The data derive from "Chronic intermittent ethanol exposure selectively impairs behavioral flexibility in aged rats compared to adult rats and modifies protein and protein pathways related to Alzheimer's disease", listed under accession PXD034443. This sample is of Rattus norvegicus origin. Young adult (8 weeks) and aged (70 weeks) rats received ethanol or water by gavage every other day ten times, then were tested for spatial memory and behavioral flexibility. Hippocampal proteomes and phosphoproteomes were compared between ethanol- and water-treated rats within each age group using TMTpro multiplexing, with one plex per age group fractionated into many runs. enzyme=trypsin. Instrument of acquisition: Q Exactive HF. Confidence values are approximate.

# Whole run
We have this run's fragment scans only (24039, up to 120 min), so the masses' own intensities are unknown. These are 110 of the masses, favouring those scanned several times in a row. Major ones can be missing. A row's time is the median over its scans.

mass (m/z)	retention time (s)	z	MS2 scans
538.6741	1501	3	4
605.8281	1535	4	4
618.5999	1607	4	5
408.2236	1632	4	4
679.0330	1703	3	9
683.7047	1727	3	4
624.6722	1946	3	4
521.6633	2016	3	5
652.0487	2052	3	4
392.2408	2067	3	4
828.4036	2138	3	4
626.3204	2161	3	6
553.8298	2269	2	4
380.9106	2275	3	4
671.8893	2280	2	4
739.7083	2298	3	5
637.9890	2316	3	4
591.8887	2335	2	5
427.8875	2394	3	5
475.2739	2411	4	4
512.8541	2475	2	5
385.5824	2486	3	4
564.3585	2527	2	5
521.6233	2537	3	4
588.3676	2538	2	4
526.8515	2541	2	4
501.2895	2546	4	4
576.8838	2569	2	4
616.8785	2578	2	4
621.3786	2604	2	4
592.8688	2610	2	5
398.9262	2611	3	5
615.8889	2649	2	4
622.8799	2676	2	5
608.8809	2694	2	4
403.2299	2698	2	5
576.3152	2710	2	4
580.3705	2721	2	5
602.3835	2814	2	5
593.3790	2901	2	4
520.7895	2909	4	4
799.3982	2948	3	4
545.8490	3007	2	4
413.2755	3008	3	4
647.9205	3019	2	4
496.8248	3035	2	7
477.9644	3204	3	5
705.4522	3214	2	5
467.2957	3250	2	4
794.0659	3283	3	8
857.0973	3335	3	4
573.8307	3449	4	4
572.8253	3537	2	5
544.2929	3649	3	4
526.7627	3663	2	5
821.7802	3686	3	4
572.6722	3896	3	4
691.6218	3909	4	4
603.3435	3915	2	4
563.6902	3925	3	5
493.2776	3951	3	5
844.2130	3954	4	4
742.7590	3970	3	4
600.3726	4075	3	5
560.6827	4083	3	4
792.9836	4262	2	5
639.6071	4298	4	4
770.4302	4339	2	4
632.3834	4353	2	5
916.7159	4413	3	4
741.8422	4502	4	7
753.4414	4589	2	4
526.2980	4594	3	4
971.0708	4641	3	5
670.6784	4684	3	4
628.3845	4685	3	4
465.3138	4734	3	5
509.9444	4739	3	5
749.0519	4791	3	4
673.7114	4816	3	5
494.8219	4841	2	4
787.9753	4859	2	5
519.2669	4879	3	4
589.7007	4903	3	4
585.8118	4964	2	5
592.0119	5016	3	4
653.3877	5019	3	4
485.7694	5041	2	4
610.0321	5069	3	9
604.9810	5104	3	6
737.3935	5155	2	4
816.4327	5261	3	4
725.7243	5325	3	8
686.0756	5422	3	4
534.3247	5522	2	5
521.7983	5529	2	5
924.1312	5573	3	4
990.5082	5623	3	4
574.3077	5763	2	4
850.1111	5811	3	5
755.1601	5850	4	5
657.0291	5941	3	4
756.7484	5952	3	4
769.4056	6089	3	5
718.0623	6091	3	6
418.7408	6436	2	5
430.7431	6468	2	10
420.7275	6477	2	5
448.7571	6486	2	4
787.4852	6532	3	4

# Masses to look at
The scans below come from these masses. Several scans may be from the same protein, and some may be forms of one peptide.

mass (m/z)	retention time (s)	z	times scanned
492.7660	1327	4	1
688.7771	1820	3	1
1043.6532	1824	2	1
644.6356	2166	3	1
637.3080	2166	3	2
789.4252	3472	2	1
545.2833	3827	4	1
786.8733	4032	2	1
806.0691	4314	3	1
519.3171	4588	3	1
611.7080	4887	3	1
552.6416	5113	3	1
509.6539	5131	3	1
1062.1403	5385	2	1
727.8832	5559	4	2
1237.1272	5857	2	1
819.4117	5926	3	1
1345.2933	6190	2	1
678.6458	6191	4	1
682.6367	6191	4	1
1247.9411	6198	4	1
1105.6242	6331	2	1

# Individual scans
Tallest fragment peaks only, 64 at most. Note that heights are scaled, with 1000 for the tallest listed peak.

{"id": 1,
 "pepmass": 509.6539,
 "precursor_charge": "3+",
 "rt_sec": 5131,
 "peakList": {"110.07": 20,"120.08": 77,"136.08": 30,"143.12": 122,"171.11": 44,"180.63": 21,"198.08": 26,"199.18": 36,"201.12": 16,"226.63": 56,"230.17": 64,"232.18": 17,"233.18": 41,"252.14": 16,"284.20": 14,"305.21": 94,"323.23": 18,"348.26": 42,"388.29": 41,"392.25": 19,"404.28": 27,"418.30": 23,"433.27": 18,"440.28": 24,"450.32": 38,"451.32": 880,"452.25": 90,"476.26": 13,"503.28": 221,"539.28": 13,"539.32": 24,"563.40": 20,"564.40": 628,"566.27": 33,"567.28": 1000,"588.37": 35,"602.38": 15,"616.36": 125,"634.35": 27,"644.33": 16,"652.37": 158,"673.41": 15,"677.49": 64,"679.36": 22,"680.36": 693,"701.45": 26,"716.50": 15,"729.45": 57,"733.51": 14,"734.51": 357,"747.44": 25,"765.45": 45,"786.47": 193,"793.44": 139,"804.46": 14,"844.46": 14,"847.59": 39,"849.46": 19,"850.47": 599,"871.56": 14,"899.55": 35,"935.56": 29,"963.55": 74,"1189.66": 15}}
Fragment annotation: int IG-CO = 143.12, int IG = 171.11, int LIG = 284.20, tag ion = 305.21, y1 = 451.32, b1 = 452.25, b2-CH4SO = 503.28, a2 = 539.28, y2 = 564.40, b2 = 567.28, b3-CH4SO = 616.36, a3 = 652.37, y3 = 677.49, b3 = 680.36, y4-H2O = 716.50, b4-CH4SO = 729.45, y4 = 734.51, a4 = 765.45, b5-CH4SO = 786.47, b4 = 793.44, y5 = 847.59, b5 = 850.47, b6-CH4SO = 899.55, a6 = 935.56, b6 = 963.55
Putative peptide: (tmtpro)-M(ox)DLIGLLK(tmtpro) - very high

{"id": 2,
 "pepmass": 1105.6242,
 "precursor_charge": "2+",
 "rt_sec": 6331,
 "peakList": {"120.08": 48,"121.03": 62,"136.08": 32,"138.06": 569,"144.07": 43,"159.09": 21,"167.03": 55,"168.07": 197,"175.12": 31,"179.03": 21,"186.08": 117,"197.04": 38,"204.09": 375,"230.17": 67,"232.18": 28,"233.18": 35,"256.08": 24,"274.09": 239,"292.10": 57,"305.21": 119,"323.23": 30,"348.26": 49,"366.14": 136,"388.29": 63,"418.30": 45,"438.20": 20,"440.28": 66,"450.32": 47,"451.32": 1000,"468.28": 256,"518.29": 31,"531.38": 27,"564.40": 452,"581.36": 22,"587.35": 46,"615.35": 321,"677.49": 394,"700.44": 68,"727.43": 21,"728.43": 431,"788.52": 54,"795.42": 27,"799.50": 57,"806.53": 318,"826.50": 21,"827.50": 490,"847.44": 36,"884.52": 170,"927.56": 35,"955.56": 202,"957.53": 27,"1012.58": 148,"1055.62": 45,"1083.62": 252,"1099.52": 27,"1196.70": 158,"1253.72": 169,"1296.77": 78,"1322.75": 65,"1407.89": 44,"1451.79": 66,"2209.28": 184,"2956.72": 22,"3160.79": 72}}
Fragment annotation: imm. F = 120.08, imm. Y = 136.08, tag ion = 305.21, a1 = 440.28, y1 = 451.32, b1 = 468.28, y2 = 564.40, a2 = 587.35, b2 = 615.35, y3 = 677.49, a3 = 700.44, b3 = 728.43, y4-H2O = 788.52, a4 = 799.50, y4 = 806.53, b4 = 827.50, b5 = 884.52, a6 = 927.56, b6 = 955.56, y5 = 957.53, b7 = 1012.58, a8 = 1055.62, b8 = 1083.62, b9 = 1196.70, b10 = 1253.72
Putative peptide: (tmtpro)-YFLVGAGAIGC(triox)ELLK(tmtpro) - high

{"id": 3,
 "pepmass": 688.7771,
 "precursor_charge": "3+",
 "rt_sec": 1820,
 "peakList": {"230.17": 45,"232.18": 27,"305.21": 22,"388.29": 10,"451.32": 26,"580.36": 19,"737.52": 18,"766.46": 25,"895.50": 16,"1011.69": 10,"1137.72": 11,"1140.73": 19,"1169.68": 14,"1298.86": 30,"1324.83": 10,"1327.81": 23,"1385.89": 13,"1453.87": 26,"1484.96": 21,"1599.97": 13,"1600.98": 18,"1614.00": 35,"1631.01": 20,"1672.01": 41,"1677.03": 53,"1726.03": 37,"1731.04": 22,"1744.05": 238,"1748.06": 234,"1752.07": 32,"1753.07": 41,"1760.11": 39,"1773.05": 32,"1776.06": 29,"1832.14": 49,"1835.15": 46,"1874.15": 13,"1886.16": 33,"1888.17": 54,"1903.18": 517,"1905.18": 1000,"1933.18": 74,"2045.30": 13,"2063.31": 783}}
Fragment annotation: tag ion = 305.21, y1 = 451.32, y2 = 580.36, b1 = 737.52, y4 = 766.46, y5 = 895.50, b3 = 1298.86, y6 = 1327.81, b4 = 1385.89, b5 = 1484.96, b6 = 1614.00
Putative peptide: (tmtpro)-K(tmtpro)K(tmtpro)ESVEK(tmtpro) - high

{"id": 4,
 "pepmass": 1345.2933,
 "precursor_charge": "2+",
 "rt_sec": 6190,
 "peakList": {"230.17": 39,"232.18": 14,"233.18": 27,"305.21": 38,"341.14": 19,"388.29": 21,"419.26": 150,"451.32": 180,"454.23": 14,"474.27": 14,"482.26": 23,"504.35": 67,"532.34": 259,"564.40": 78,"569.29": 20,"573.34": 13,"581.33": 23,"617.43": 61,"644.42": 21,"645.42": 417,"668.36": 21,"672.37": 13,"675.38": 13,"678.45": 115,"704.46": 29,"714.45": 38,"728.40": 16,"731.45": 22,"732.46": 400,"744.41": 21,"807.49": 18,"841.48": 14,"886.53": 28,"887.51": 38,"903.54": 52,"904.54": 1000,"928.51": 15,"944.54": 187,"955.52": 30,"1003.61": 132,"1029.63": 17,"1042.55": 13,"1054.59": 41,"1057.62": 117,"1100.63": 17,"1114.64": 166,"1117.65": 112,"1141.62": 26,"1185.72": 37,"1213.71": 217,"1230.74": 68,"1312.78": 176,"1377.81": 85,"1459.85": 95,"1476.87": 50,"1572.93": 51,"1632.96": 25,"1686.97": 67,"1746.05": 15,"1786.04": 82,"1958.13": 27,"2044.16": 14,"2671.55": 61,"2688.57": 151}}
Fragment annotation: tag ion = 305.21, int PEN = 341.14, b1 = 419.26, y1 = 451.32, int PENL = 454.23, int VFLN = 474.27, int PDLGV = 482.26, a2 = 504.35, b2 = 532.34, y2 = 564.40, int PDLGVV = 581.33, a3 = 617.43, b3 = 645.42, y3 = 678.45, a4 = 704.46, b4-H2O = 714.45, b4 = 732.46, y4 = 807.49, y5-H2O = 886.53, y5-NH3 = 887.51, y5 = 904.54, b6 = 944.54, y6 = 1003.61, a7 = 1029.63, b7 = 1057.62, y7-NH3 = 1100.63, b8 = 1114.64, y7 = 1117.65, a9 = 1185.72, b9 = 1213.71, y8 = 1230.74, b10 = 1312.78, y9 = 1377.81, b11 = 1459.85, y10 = 1476.87, b12 = 1572.93, y12 = 1632.96, b13 = 1686.97, y13 = 1746.05, b14 = 1786.04, y15 = 1958.13
Putative peptide: (tmtpro)-NLISPDLGVVFLNVPENLK(tmtpro) - very high

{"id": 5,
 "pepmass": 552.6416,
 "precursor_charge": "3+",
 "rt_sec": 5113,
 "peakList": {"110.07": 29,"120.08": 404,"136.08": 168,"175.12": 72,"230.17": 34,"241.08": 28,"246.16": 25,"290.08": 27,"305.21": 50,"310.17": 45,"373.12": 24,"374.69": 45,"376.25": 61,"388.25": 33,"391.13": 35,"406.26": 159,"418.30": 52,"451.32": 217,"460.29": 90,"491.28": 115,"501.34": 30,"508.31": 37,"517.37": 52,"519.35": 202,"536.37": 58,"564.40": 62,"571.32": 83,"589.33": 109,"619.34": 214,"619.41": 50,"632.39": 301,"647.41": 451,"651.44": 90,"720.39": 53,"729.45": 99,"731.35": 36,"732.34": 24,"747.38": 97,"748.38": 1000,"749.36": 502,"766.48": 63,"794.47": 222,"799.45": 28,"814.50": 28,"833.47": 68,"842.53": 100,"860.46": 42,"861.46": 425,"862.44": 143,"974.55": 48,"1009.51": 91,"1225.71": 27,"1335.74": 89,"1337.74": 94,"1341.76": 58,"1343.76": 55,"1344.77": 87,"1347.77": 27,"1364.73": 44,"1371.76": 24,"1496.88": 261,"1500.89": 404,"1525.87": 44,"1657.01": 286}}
Fragment annotation: imm. F = 120.08, y1 = 175.12, y2 = 246.16, tag ion = 305.21, int C(cam)ET-H2O = 373.12, int C(cam)ET = 391.13, b1 = 406.26, y4 = 460.29, b2-H2O = 501.34, b2 = 519.35, y5-H2O = 571.32, y5 = 589.33, a3 = 619.41, b3 = 647.41, y6-H2O = 731.35, y6-NH3 = 732.34, y6 = 749.36, a4 = 766.48, b4 = 794.47, y7 = 862.44, y8 = 1009.51
Putative peptide: (tmtpro)-TLQFIC(cam)ETLAR - very high

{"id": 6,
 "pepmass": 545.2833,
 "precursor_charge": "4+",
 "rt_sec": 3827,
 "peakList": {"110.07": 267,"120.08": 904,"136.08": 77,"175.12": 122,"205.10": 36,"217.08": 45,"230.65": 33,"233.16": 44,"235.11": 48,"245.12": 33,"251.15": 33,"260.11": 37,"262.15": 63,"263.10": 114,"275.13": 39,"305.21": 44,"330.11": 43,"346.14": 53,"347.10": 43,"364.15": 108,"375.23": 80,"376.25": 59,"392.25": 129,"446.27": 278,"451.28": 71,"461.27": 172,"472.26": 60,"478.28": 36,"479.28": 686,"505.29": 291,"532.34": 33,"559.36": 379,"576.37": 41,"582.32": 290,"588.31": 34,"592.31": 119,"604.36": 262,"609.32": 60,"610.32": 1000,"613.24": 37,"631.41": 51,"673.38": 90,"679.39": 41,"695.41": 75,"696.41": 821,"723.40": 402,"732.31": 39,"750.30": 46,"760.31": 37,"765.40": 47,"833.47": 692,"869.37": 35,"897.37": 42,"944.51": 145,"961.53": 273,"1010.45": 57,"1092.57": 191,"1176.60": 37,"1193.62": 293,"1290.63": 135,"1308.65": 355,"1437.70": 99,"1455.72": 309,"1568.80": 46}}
Fragment annotation: imm. H = 110.07, imm. F = 120.08, y1 = 175.12, int DT = 217.08, int FD-CO = 235.11, y2-NH3 = 245.12, int HL = 251.15, int MQ = 260.11, y2 = 262.15, int FD = 263.10, int HH = 275.13, tag ion = 305.21, int FDT-H2O = 346.14, int FDT = 364.15, y3 = 375.23, b1 = 392.25, y4 = 446.27, a2 = 451.28, b2-H2O = 461.27, y8-H2O^2 = 472.26, b2 = 479.28, y5 = 559.36, a3 = 582.32, y10-H2O^2 = 588.31, b3-H2O = 592.31, b3 = 610.32, y6-NH3 = 679.39, a4 = 695.41, y6 = 696.41, b4 = 723.40, y7 = 833.47, y8-NH3 = 944.51, y8 = 961.53, y9 = 1092.57, y10-NH3 = 1176.60, y10 = 1193.62, y11-H2O = 1290.63, y11 = 1308.65, y12-H2O = 1437.70, y12 = 1455.72, y13 = 1568.80
Putative peptide: (tmtpro)-SSMLFDTMQHHLALSR - very high

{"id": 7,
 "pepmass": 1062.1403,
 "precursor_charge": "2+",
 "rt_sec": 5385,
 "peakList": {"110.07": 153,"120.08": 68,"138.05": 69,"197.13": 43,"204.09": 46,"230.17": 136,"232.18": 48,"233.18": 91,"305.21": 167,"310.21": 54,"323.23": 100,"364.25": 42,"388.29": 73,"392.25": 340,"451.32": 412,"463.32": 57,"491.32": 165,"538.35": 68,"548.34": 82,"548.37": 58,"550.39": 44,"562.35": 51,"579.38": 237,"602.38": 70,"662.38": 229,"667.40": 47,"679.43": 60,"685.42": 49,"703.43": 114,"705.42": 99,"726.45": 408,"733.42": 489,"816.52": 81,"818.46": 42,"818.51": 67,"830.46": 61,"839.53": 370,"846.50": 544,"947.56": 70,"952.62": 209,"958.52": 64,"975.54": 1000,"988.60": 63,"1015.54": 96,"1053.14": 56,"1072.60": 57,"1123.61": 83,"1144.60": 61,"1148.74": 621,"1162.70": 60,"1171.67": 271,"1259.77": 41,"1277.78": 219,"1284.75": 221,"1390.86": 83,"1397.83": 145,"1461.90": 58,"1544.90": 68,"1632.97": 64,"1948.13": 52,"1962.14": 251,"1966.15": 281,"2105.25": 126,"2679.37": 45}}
Fragment annotation: imm. F = 120.08, int PV = 197.13, tag ion = 305.21, int PVI = 310.21, a1 = 364.25, b1 = 392.25, y1 = 451.32, a2 = 463.32, b2 = 491.32, b3 = 548.34, y2-NH3 = 562.35, y2 = 579.38, b4 = 662.38, a5 = 705.42, y3 = 726.45, b5 = 733.42, a6 = 818.51, y4 = 839.53, b6 = 846.50, y5 = 952.62, b7-NH3 = 958.52, b7 = 975.54, parent-H2O^2 = 1053.14, b8 = 1072.60, y7 = 1148.74, b9 = 1171.67, y8-H2O = 1259.77, y8 = 1277.78, b10 = 1284.75, y9 = 1390.86, b11 = 1397.83, y10 = 1461.90, b12 = 1544.90, y12 = 1632.97
Putative peptide: (tmtpro)-SVGNAIEPVILFQK(tmtpro) - very high

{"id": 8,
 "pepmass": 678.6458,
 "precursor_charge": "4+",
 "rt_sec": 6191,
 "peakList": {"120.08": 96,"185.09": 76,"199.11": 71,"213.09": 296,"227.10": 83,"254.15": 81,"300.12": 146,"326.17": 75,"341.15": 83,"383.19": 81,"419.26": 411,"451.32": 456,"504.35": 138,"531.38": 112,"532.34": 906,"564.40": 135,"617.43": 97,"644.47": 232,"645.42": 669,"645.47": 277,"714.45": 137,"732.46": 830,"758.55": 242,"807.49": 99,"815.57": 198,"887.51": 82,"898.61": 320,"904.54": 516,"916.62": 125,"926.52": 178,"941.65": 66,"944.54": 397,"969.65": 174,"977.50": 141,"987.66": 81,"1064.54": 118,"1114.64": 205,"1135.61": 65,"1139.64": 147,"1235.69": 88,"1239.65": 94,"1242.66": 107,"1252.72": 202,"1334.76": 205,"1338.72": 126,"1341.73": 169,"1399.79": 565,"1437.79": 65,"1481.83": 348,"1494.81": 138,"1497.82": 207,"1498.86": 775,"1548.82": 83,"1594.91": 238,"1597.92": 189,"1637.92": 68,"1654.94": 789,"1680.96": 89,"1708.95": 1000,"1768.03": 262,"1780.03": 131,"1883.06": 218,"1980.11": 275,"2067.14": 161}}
Fragment annotation: -
Putative peptide: unassigned

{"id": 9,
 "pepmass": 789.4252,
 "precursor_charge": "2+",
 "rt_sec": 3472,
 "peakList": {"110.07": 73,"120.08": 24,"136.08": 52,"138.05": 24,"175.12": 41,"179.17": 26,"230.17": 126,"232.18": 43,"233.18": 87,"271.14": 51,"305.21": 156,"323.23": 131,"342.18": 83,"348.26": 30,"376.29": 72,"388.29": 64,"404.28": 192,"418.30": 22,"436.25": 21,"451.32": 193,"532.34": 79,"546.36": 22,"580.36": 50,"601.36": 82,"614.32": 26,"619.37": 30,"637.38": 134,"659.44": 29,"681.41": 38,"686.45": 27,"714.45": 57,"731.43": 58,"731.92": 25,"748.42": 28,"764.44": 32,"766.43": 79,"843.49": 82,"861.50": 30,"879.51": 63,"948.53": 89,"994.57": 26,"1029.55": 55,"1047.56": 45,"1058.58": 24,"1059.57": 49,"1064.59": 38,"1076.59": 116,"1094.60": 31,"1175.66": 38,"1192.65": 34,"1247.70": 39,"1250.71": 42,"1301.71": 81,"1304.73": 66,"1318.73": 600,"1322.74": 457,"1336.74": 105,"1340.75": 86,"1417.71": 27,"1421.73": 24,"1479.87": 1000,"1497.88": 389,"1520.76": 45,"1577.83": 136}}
Fragment annotation: tag ion = 305.21, a1 = 376.29, b1 = 404.28, y1 = 451.32, b2 = 532.34, y2 = 580.36, b3-H3PO4 = 601.36, y3-H2O = 619.37, y3 = 637.38, b4-H3PO4 = 714.45, y4-H2O = 748.42, y4 = 766.43, b5-H3PO4 = 843.49, y5-H2O = 861.50, y5 = 879.51, y6-H3PO4 = 948.53, b7-H3PO4 = 1029.55, y7-H3PO4 = 1076.59
Putative peptide: (tmtpro)-VQS(ph)LEGEK(tmtpro) - very high

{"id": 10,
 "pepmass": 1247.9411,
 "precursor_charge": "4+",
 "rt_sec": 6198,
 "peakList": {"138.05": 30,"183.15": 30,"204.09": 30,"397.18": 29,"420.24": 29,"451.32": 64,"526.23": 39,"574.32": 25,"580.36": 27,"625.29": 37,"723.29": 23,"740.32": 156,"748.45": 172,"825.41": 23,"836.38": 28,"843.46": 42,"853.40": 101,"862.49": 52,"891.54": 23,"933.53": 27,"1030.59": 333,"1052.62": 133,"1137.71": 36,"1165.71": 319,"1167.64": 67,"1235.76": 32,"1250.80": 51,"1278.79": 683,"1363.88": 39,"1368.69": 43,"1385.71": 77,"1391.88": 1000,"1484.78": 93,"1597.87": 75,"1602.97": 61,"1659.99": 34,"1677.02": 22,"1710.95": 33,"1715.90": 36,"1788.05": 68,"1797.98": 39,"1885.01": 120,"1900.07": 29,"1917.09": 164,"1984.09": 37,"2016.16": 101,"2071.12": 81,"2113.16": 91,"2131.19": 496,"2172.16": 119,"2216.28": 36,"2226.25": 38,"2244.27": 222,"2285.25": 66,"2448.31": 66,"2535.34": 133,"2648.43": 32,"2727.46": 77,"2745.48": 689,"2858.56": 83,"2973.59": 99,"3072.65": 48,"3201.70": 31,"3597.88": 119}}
Fragment annotation: int PNGQ = 397.18, b1 = 420.24, y1 = 451.32, int PNGQE = 526.23, int PISYL = 574.32, y2 = 580.36, int PNGQEV = 625.29, y4 = 748.45, y5 = 862.49, y6 = 933.53, y7 = 1030.59, b4 = 1052.62, a5 = 1137.71, b5 = 1165.71, y8 = 1167.64, a6 = 1250.80, b6 = 1278.79, a7 = 1363.88, y9-NH3 = 1368.69, y9 = 1385.71, b7 = 1391.88, y10 = 1484.78, y11 = 1597.87, b9 = 1602.97, b10 = 1659.99, y12 = 1710.95, b11 = 1788.05, y13 = 1797.98, y14 = 1885.01, b12-NH3 = 1900.07, b12 = 1917.09, y15 = 1984.09, b13 = 2016.16, y16 = 2071.12, b14-H2O = 2113.16, b14 = 2131.19, y17 = 2172.16, a15 = 2216.28, b15-H2O = 2226.25, b15 = 2244.27, y18 = 2285.25, y19 = 2448.31, y20 = 2535.34, y21 = 2648.43, y22-H2O = 2727.46, y22 = 2745.48, y23 = 2858.56, y24 = 2973.59, y25 = 3072.65, y26 = 3201.70, y30 = 3597.88
Putative peptide: (tmtpro)-DK(tmtpro)AELILPNGQEVDIPISYLTSVSSLIVW(diox)HPANPAEK(tmtpro) - high

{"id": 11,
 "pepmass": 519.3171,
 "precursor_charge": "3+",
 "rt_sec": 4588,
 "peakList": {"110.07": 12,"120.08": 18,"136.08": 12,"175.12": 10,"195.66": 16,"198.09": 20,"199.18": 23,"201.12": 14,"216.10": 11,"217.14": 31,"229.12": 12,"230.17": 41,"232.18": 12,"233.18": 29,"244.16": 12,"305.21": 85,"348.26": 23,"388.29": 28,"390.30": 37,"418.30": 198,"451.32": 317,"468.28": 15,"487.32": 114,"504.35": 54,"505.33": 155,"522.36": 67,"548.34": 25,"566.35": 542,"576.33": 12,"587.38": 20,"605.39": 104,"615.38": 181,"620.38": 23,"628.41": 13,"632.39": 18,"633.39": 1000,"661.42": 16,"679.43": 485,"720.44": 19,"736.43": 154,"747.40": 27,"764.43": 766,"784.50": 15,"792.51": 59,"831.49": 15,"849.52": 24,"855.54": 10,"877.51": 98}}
Fragment annotation: int SQ-H2O = 198.09, int LD-CO = 201.12, int SQ = 216.10, int LD = 229.12, tag ion = 305.21, a1 = 390.30, b1 = 418.30, y1 = 451.32, b2-H2O = 487.32, b2 = 505.33, y2-H2O = 548.34, y2 = 566.35, a3 = 605.39, b3-H2O = 615.38, b3 = 633.39, y3-H2O = 661.42, y3 = 679.43, a4 = 736.43, b4-NH3 = 747.40, b4 = 764.43, y4 = 792.51, a5 = 849.52, b5 = 877.51
Putative peptide: (tmtpro)-LSQMILDK(tmtpro) - very high

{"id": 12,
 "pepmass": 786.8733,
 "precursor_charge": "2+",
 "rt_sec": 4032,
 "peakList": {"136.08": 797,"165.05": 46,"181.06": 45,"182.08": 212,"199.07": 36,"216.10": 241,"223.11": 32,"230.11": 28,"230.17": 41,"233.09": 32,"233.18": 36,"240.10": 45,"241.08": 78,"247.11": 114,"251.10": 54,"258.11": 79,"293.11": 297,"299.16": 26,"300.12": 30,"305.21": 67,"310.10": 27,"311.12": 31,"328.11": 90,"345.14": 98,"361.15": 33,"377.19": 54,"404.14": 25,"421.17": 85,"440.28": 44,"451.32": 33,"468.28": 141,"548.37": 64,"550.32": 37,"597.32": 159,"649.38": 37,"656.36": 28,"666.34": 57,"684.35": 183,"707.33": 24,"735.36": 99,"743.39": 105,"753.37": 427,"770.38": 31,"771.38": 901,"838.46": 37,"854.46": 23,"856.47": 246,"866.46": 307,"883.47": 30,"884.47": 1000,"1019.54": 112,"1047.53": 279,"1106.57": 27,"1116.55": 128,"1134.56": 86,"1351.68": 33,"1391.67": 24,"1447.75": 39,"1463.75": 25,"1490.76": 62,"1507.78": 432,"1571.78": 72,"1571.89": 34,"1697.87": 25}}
Fragment annotation: imm. Y = 136.08, y1 = 182.08, int SQ = 216.10, int YS-CO = 223.11, int QE-CO = 230.11, int YS-H2O = 233.09, int QE-H2O = 240.10, int YS = 251.10, int QE = 258.11, y2-H2O = 293.11, tag ion = 305.21, y2 = 311.12, int SQE = 345.14, y3-H2O = 421.17, a1 = 440.28, b1 = 468.28, b2 = 597.32, a3 = 656.36, b3-H2O = 666.34, b3 = 684.35, a4 = 743.39, b4-H2O = 753.37, b4 = 771.38, a5 = 856.47, b5-H2O = 866.46, b5 = 884.47, a6 = 1019.54, b6 = 1047.53, a7 = 1106.57, b7-H2O = 1116.55, b7 = 1134.56, b9 = 1391.67
Putative peptide: (tmtpro)-YESSLYSQEY - very high

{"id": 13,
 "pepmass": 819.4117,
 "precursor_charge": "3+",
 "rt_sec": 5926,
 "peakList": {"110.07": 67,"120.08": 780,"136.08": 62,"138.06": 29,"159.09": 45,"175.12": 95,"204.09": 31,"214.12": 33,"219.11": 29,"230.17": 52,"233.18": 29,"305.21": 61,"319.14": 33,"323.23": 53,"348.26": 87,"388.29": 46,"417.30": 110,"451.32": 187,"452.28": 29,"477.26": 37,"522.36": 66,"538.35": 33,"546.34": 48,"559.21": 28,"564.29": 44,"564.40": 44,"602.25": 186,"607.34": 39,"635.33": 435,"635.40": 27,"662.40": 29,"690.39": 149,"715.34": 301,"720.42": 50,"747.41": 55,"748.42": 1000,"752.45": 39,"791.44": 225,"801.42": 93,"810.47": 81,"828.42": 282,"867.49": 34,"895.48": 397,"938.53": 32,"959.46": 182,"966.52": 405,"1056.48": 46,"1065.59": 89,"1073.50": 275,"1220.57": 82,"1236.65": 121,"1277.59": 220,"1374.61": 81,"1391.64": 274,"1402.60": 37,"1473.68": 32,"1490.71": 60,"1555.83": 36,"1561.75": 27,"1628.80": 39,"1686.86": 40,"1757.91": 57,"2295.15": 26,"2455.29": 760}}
Fragment annotation: imm. F = 120.08, y1 = 175.12, int VN = 214.12, int FA = 219.11, tag ion = 305.21, int NGF = 319.14, b2 = 477.26, b3 = 564.29, y6 = 602.25, a4 = 607.34, b4 = 635.33, y7 = 715.34, a5 = 720.42, b5 = 748.42, y8 = 828.42, a6 = 867.49, b6 = 895.48, a7 = 938.53, y9 = 959.46, b7 = 966.52, y10-NH3 = 1056.48, b8 = 1065.59, y10 = 1073.50, y11 = 1220.57, b10 = 1236.65, y12 = 1277.59, y13-NH3 = 1374.61, y13 = 1391.64, y14-NH3 = 1473.68, y14 = 1490.71, y15 = 1561.75, b13 = 1628.80
Putative peptide: (tmtpro)-GDSALFAVNGFNMLIN(-nh3)GGSER - moderate

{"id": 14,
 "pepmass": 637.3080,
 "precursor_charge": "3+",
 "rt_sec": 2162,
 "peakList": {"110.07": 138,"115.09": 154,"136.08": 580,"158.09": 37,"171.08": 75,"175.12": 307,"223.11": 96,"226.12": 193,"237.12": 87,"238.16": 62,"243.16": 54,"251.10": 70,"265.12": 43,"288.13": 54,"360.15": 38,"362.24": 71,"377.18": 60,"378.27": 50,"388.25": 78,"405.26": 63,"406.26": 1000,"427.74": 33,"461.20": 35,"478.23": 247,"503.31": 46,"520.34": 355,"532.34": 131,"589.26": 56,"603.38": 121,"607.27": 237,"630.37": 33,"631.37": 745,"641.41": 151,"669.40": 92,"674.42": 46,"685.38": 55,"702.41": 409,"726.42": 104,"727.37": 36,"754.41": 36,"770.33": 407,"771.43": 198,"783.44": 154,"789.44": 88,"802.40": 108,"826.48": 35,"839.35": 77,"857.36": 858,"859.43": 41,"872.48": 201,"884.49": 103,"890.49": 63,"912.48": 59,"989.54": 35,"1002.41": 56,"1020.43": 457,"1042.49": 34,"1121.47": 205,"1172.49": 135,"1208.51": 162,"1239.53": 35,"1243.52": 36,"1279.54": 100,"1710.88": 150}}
Fragment annotation: imm. Y = 136.08, y1-NH3 = 158.09, y1 = 175.12, int YS-CO = 223.11, int PQ = 226.12, int TY-CO = 237.12, int YS = 251.10, int TY = 265.12, y3-NH3 = 360.15, y3 = 377.18, a1 = 378.27, b1 = 406.26, y4-NH3 = 461.20, y4 = 478.23, b2 = 503.31, y5-H2O = 589.26, a3 = 603.38, y5 = 607.27, b3 = 631.37, a4 = 674.42, b4-NH3 = 685.38, b4 = 702.41, y6 = 770.33, b5-H2O = 771.43, b5 = 789.44, y7-H2O = 839.35, y7 = 857.36, b6-H2O = 872.48, b6 = 890.49, y8-H2O = 1002.41, y8 = 1020.43, y9 = 1121.47, y10 = 1208.51, y11 = 1279.54
Putative peptide: (tmtpro)-TPQASTYSYETSDR - very high

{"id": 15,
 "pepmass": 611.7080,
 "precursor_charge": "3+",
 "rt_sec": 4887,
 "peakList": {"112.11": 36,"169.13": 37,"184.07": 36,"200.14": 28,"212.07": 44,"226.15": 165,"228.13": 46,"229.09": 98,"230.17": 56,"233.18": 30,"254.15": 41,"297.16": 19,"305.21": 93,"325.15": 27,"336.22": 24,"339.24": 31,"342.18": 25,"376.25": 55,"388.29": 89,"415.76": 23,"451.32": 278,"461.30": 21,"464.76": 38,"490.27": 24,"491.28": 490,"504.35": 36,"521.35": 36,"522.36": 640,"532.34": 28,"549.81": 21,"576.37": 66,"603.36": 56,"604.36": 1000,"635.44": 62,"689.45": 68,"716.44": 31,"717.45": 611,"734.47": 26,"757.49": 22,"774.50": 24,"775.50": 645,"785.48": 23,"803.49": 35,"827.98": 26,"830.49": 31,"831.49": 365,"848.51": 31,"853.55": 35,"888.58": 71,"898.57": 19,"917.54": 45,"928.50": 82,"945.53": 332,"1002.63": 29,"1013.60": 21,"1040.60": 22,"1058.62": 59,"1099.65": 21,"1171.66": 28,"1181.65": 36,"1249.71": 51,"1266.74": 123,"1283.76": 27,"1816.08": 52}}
Fragment annotation: -
Putative peptide: not identified

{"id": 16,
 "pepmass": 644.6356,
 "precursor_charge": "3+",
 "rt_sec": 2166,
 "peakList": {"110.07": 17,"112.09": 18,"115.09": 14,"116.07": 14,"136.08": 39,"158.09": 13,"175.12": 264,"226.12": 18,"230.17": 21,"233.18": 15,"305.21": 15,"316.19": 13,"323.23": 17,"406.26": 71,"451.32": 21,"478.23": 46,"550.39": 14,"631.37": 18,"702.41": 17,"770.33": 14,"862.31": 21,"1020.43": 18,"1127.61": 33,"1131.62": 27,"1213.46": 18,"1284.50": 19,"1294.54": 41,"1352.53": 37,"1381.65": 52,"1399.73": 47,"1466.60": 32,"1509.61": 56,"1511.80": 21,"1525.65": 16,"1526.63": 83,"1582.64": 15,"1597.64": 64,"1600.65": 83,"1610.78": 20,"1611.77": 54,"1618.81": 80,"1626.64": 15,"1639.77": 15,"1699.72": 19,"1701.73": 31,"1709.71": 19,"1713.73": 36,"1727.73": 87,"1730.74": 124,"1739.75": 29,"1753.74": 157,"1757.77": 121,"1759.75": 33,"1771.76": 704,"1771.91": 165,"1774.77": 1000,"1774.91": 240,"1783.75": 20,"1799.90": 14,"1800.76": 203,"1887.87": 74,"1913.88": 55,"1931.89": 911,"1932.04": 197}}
Fragment annotation: -
Putative peptide: unidentified

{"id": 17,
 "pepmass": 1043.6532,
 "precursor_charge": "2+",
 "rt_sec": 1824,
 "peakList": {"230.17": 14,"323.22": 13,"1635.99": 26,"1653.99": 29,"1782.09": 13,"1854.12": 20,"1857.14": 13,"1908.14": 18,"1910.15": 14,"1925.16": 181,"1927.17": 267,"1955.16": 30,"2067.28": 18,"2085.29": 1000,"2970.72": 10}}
Fragment annotation: b6 = 1635.99
Putative peptide: (tmtpro)-K(tmtpro)K(tmtpro)ESVEK(tmtpro) + a sodium ion in place of a proton (+21.982 Da) (site open) - low

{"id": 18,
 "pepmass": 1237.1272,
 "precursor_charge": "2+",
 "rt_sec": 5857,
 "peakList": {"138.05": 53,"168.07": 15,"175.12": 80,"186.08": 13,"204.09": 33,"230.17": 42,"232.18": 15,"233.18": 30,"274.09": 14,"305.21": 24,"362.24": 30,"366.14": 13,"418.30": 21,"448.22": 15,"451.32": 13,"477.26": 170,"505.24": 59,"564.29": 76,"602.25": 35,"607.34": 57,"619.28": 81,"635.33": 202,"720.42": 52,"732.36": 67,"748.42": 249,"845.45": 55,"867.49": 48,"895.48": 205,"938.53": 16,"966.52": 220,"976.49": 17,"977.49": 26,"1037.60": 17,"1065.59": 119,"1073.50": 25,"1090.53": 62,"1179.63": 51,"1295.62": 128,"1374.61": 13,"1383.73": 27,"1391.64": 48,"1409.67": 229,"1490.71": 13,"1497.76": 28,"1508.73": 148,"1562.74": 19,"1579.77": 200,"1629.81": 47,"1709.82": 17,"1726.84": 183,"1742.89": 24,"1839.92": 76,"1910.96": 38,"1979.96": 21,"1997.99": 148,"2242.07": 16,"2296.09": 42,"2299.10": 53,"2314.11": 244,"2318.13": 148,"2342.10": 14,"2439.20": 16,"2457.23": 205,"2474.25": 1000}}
Fragment annotation: y1 = 175.12, tag ion = 305.21, b1 = 362.24, y4 = 448.22, b2 = 477.26, y5 = 505.24, b3 = 564.29, y6-NH3 = 602.25, a4 = 607.34, y6 = 619.28, b4 = 635.33, a5 = 720.42, y7 = 732.36, b5 = 748.42, y8 = 845.45, a6 = 867.49, b6 = 895.48, a7 = 938.53, b7 = 966.52, y9 = 976.49, a8 = 1037.60, b8 = 1065.59, y10-NH3 = 1073.50, y10 = 1090.53, b9 = 1179.63, b11 = 1383.73, y13-NH3 = 1391.64, y14-NH3 = 1490.71, b12 = 1497.76, y19-NH3 = 1979.96
Putative peptide: (tmtpro)-GDSALFAVNGFNMLINGGSER - very high

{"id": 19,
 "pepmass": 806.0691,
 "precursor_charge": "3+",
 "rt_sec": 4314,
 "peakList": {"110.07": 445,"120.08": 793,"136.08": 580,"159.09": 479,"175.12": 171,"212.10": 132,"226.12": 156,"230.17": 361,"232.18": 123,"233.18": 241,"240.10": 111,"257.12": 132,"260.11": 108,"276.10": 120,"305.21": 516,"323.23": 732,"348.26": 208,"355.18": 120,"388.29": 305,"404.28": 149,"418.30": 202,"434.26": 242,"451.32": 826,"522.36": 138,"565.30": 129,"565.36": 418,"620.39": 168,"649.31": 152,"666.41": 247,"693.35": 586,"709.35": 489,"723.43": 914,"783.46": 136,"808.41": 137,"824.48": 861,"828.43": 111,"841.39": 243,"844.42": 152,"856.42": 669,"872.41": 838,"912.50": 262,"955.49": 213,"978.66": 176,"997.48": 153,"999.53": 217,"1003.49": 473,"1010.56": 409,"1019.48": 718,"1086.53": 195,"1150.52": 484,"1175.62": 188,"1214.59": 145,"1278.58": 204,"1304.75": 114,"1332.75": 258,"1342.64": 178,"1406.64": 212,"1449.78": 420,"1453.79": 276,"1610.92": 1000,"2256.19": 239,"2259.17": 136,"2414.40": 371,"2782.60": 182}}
Fragment annotation: imm. F = 120.08, imm. Y = 136.08, imm. W = 159.09, int QQ = 257.12, int MQ = 260.11, int M(ox)Q = 276.10, tag ion = 305.21, b1 = 434.26, y1 = 451.32, b2 = 565.30, y2 = 565.36, y3 = 666.41, b3 = 693.35, y4 = 723.43, y5 = 824.48, a4 = 828.43, b4 = 856.42, b5 = 1003.49, y6 = 1010.56, b6-CH4SO = 1086.53, b6 = 1150.52, b7-CH4SO = 1214.59, b7 = 1278.58, b8-CH4SO = 1342.64, b8 = 1406.64
Putative peptide: (tmtpro)-EMQYFM(ox)QQWTGTNK(tmtpro) - low or (tmtpro)-EM(ox)QYFMQQWTGTNK(tmtpro) - low

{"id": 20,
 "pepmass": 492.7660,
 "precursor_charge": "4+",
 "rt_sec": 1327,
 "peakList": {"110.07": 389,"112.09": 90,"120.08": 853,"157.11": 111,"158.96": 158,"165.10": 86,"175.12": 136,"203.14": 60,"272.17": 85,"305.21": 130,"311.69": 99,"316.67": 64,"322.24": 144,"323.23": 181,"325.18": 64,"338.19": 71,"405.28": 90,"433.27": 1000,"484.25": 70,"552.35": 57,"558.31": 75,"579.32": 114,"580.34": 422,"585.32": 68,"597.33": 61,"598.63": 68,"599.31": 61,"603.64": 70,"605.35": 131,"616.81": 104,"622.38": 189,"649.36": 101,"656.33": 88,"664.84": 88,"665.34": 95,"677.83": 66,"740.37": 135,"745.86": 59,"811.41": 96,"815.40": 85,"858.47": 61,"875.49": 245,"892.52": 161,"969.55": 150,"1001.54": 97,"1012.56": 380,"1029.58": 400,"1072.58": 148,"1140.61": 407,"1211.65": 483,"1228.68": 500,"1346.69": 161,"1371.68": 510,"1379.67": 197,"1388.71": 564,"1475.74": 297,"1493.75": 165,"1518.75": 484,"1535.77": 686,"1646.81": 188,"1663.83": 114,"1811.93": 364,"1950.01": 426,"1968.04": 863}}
Fragment annotation: imm. H = 110.07, imm. R-NH3 = 112.09, imm. F = 120.08, y1-H2O = 157.11, y1 = 175.12, y2 = 272.17, tag ion = 305.21, y5^2 = 311.69, a1 = 405.28, b1 = 433.27, a2 = 552.35, y9^2 = 579.32, b2 = 580.34, y5-NH3 = 605.35, y5 = 622.38, b3 = 740.37, b4 = 811.41, y7-NH3 = 875.49, y7 = 892.52, y8-NH3 = 1012.56, y8 = 1029.58, y9-NH3 = 1140.61, y10-NH3 = 1211.65, y10 = 1228.68, y11-NH3 = 1371.68, y11 = 1388.71, y12-NH3 = 1518.75, y12 = 1535.77, parent = 1968.04
Putative peptide: (tmtpro)-QFC(cam)AQHNRPPRPR - very high

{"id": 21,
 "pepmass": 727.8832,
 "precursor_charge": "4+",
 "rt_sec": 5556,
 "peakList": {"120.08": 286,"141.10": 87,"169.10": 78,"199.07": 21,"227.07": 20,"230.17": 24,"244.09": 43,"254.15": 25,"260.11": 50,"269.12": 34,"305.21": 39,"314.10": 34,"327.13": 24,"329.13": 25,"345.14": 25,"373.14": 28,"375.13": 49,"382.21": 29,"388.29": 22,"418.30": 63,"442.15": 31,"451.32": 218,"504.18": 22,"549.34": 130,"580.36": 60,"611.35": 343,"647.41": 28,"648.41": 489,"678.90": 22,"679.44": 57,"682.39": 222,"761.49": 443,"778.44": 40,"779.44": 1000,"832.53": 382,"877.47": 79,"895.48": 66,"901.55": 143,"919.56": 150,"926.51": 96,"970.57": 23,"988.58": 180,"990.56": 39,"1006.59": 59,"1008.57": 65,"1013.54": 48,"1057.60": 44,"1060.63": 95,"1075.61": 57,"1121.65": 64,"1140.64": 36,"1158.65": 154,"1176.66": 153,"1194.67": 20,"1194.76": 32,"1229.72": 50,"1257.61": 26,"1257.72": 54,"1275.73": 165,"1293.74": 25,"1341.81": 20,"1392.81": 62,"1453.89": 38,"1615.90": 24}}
Fragment annotation: imm. F = 120.08, int PA-CO = 141.10, int PA = 169.10, int QD = 244.09, int MQ = 260.11, tag ion = 305.21, int PAC(cam) = 329.13, int QDE = 373.14, int MQD = 375.13, b1 = 418.30, y1 = 451.32, int MQDE = 504.18, b2 = 549.34, y2 = 611.35, b3 = 648.41, y3 = 682.39, b4 = 761.49, y4 = 779.44, b5 = 832.53, b6-H2O = 901.55, b6 = 919.56, y5 = 926.51, b7-H2O = 988.58, b7 = 1006.59, y6 = 1013.54, b8-H2O = 1075.61, b9-H2O = 1176.66, b9 = 1194.67, y8 = 1257.61, b10-H2O = 1275.73, b10 = 1293.74, b11 = 1392.81
Putative peptide: (tmtpro)-IMVLASSSTVVMQDESFPAC(cam)K(tmtpro) - very high

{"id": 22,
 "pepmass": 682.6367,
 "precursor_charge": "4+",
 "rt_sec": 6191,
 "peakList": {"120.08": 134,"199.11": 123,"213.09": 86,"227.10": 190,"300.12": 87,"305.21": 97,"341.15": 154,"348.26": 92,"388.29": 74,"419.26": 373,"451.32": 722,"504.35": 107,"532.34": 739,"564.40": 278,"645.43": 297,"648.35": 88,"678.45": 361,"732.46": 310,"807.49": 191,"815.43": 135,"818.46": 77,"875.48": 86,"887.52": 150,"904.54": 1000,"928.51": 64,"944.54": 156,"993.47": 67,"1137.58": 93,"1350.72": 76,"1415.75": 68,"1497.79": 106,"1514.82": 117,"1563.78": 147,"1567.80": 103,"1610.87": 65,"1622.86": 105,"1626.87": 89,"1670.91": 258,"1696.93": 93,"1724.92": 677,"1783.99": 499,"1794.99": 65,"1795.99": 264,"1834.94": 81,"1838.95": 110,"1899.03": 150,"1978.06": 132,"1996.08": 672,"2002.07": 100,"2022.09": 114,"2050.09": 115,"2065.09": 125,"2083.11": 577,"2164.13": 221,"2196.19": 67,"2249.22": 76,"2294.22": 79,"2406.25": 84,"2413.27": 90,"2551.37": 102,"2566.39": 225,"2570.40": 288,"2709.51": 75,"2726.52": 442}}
Fragment annotation: -
Putative peptide: no reliable match

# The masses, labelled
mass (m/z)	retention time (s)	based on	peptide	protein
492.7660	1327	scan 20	(tmtpro)-QFC(cam)AQHNRPPRPR	Uba1
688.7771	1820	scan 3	(tmtpro)-K(tmtpro)K(tmtpro)ESVEK(tmtpro)	Map1b
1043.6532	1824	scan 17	(tmtpro)-K(tmtpro)K(tmtpro)ESVEK(tmtpro) with a sodium ion in place of a proton (+21.982 Da); the site is not settled (only a guess)	Map1b, if the peptide is right
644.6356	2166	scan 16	unknown	-
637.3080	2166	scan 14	(tmtpro)-TPQASTYSYETSDR	Map1b
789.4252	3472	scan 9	(tmtpro)-VQS(ph)LEGEK(tmtpro)	Map1b
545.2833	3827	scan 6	(tmtpro)-SSMLFDTMQHHLALSR	Map1b
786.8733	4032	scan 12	(tmtpro)-YESSLYSQEY	Map1b
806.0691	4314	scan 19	(tmtpro)-EMQYFM(ox)QQWTGTNK(tmtpro) (site uncertain)	Map1b
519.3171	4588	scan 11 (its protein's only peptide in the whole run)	(tmtpro)-LSQMILDK(tmtpro)	Psmd11 (rests on one peptide)
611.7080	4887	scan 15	unknown	-
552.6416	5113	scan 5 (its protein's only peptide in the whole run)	(tmtpro)-TLQFIC(cam)ETLAR	Serac1 (rests on one peptide)
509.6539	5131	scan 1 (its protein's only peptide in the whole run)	(tmtpro)-M(ox)DLIGLLK(tmtpro)	Agpat4 (rests on one peptide)
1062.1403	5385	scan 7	(tmtpro)-SVGNAIEPVILFQK(tmtpro)	Map1b
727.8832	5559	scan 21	(tmtpro)-IMVLASSSTVVMQDESFPAC(cam)K(tmtpro)	Map1b
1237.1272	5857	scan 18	(tmtpro)-GDSALFAVNGFNMLINGGSER	Map1b
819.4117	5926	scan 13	(tmtpro)-GDSALFAVNGFNMLIN(-nh3)GGSER (uncertain)	Map1b, if the peptide is right
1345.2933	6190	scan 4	(tmtpro)-NLISPDLGVVFLNVPENLK(tmtpro)	Map1b
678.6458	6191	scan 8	unknown	-
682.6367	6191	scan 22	unknown	-
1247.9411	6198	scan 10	(tmtpro)-DK(tmtpro)AELILPNGQEVDIPISYLTSVSSLIVW(diox)HPANPAEK(tmtpro)	Map1b
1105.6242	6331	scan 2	(tmtpro)-YFLVGAGAIGC(triox)ELLK(tmtpro)	Uba1

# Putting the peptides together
- Scans 2 and 20: 2 peptides of Ubiquitin-like modifier-activating enzyme 1 (Uba1, Q5U300). These scans cover residues 338-350 and 471-485 of its 1058 residues.
- Scans 3, 4, 6, 7, 9, 10, 12, 14, 18, 19 and 21: 11 peptides of Microtubule-associated protein 1B (Map1b, P15205). These scans cover residues 270-290, 348-366, 401-414, 433-483, 1159-1168, 1763-1770, 1827-1842, 2044-2057, 2285-2291 and 2438-2458 of its 2461 residues. Scans 13 and 17 may belong here too.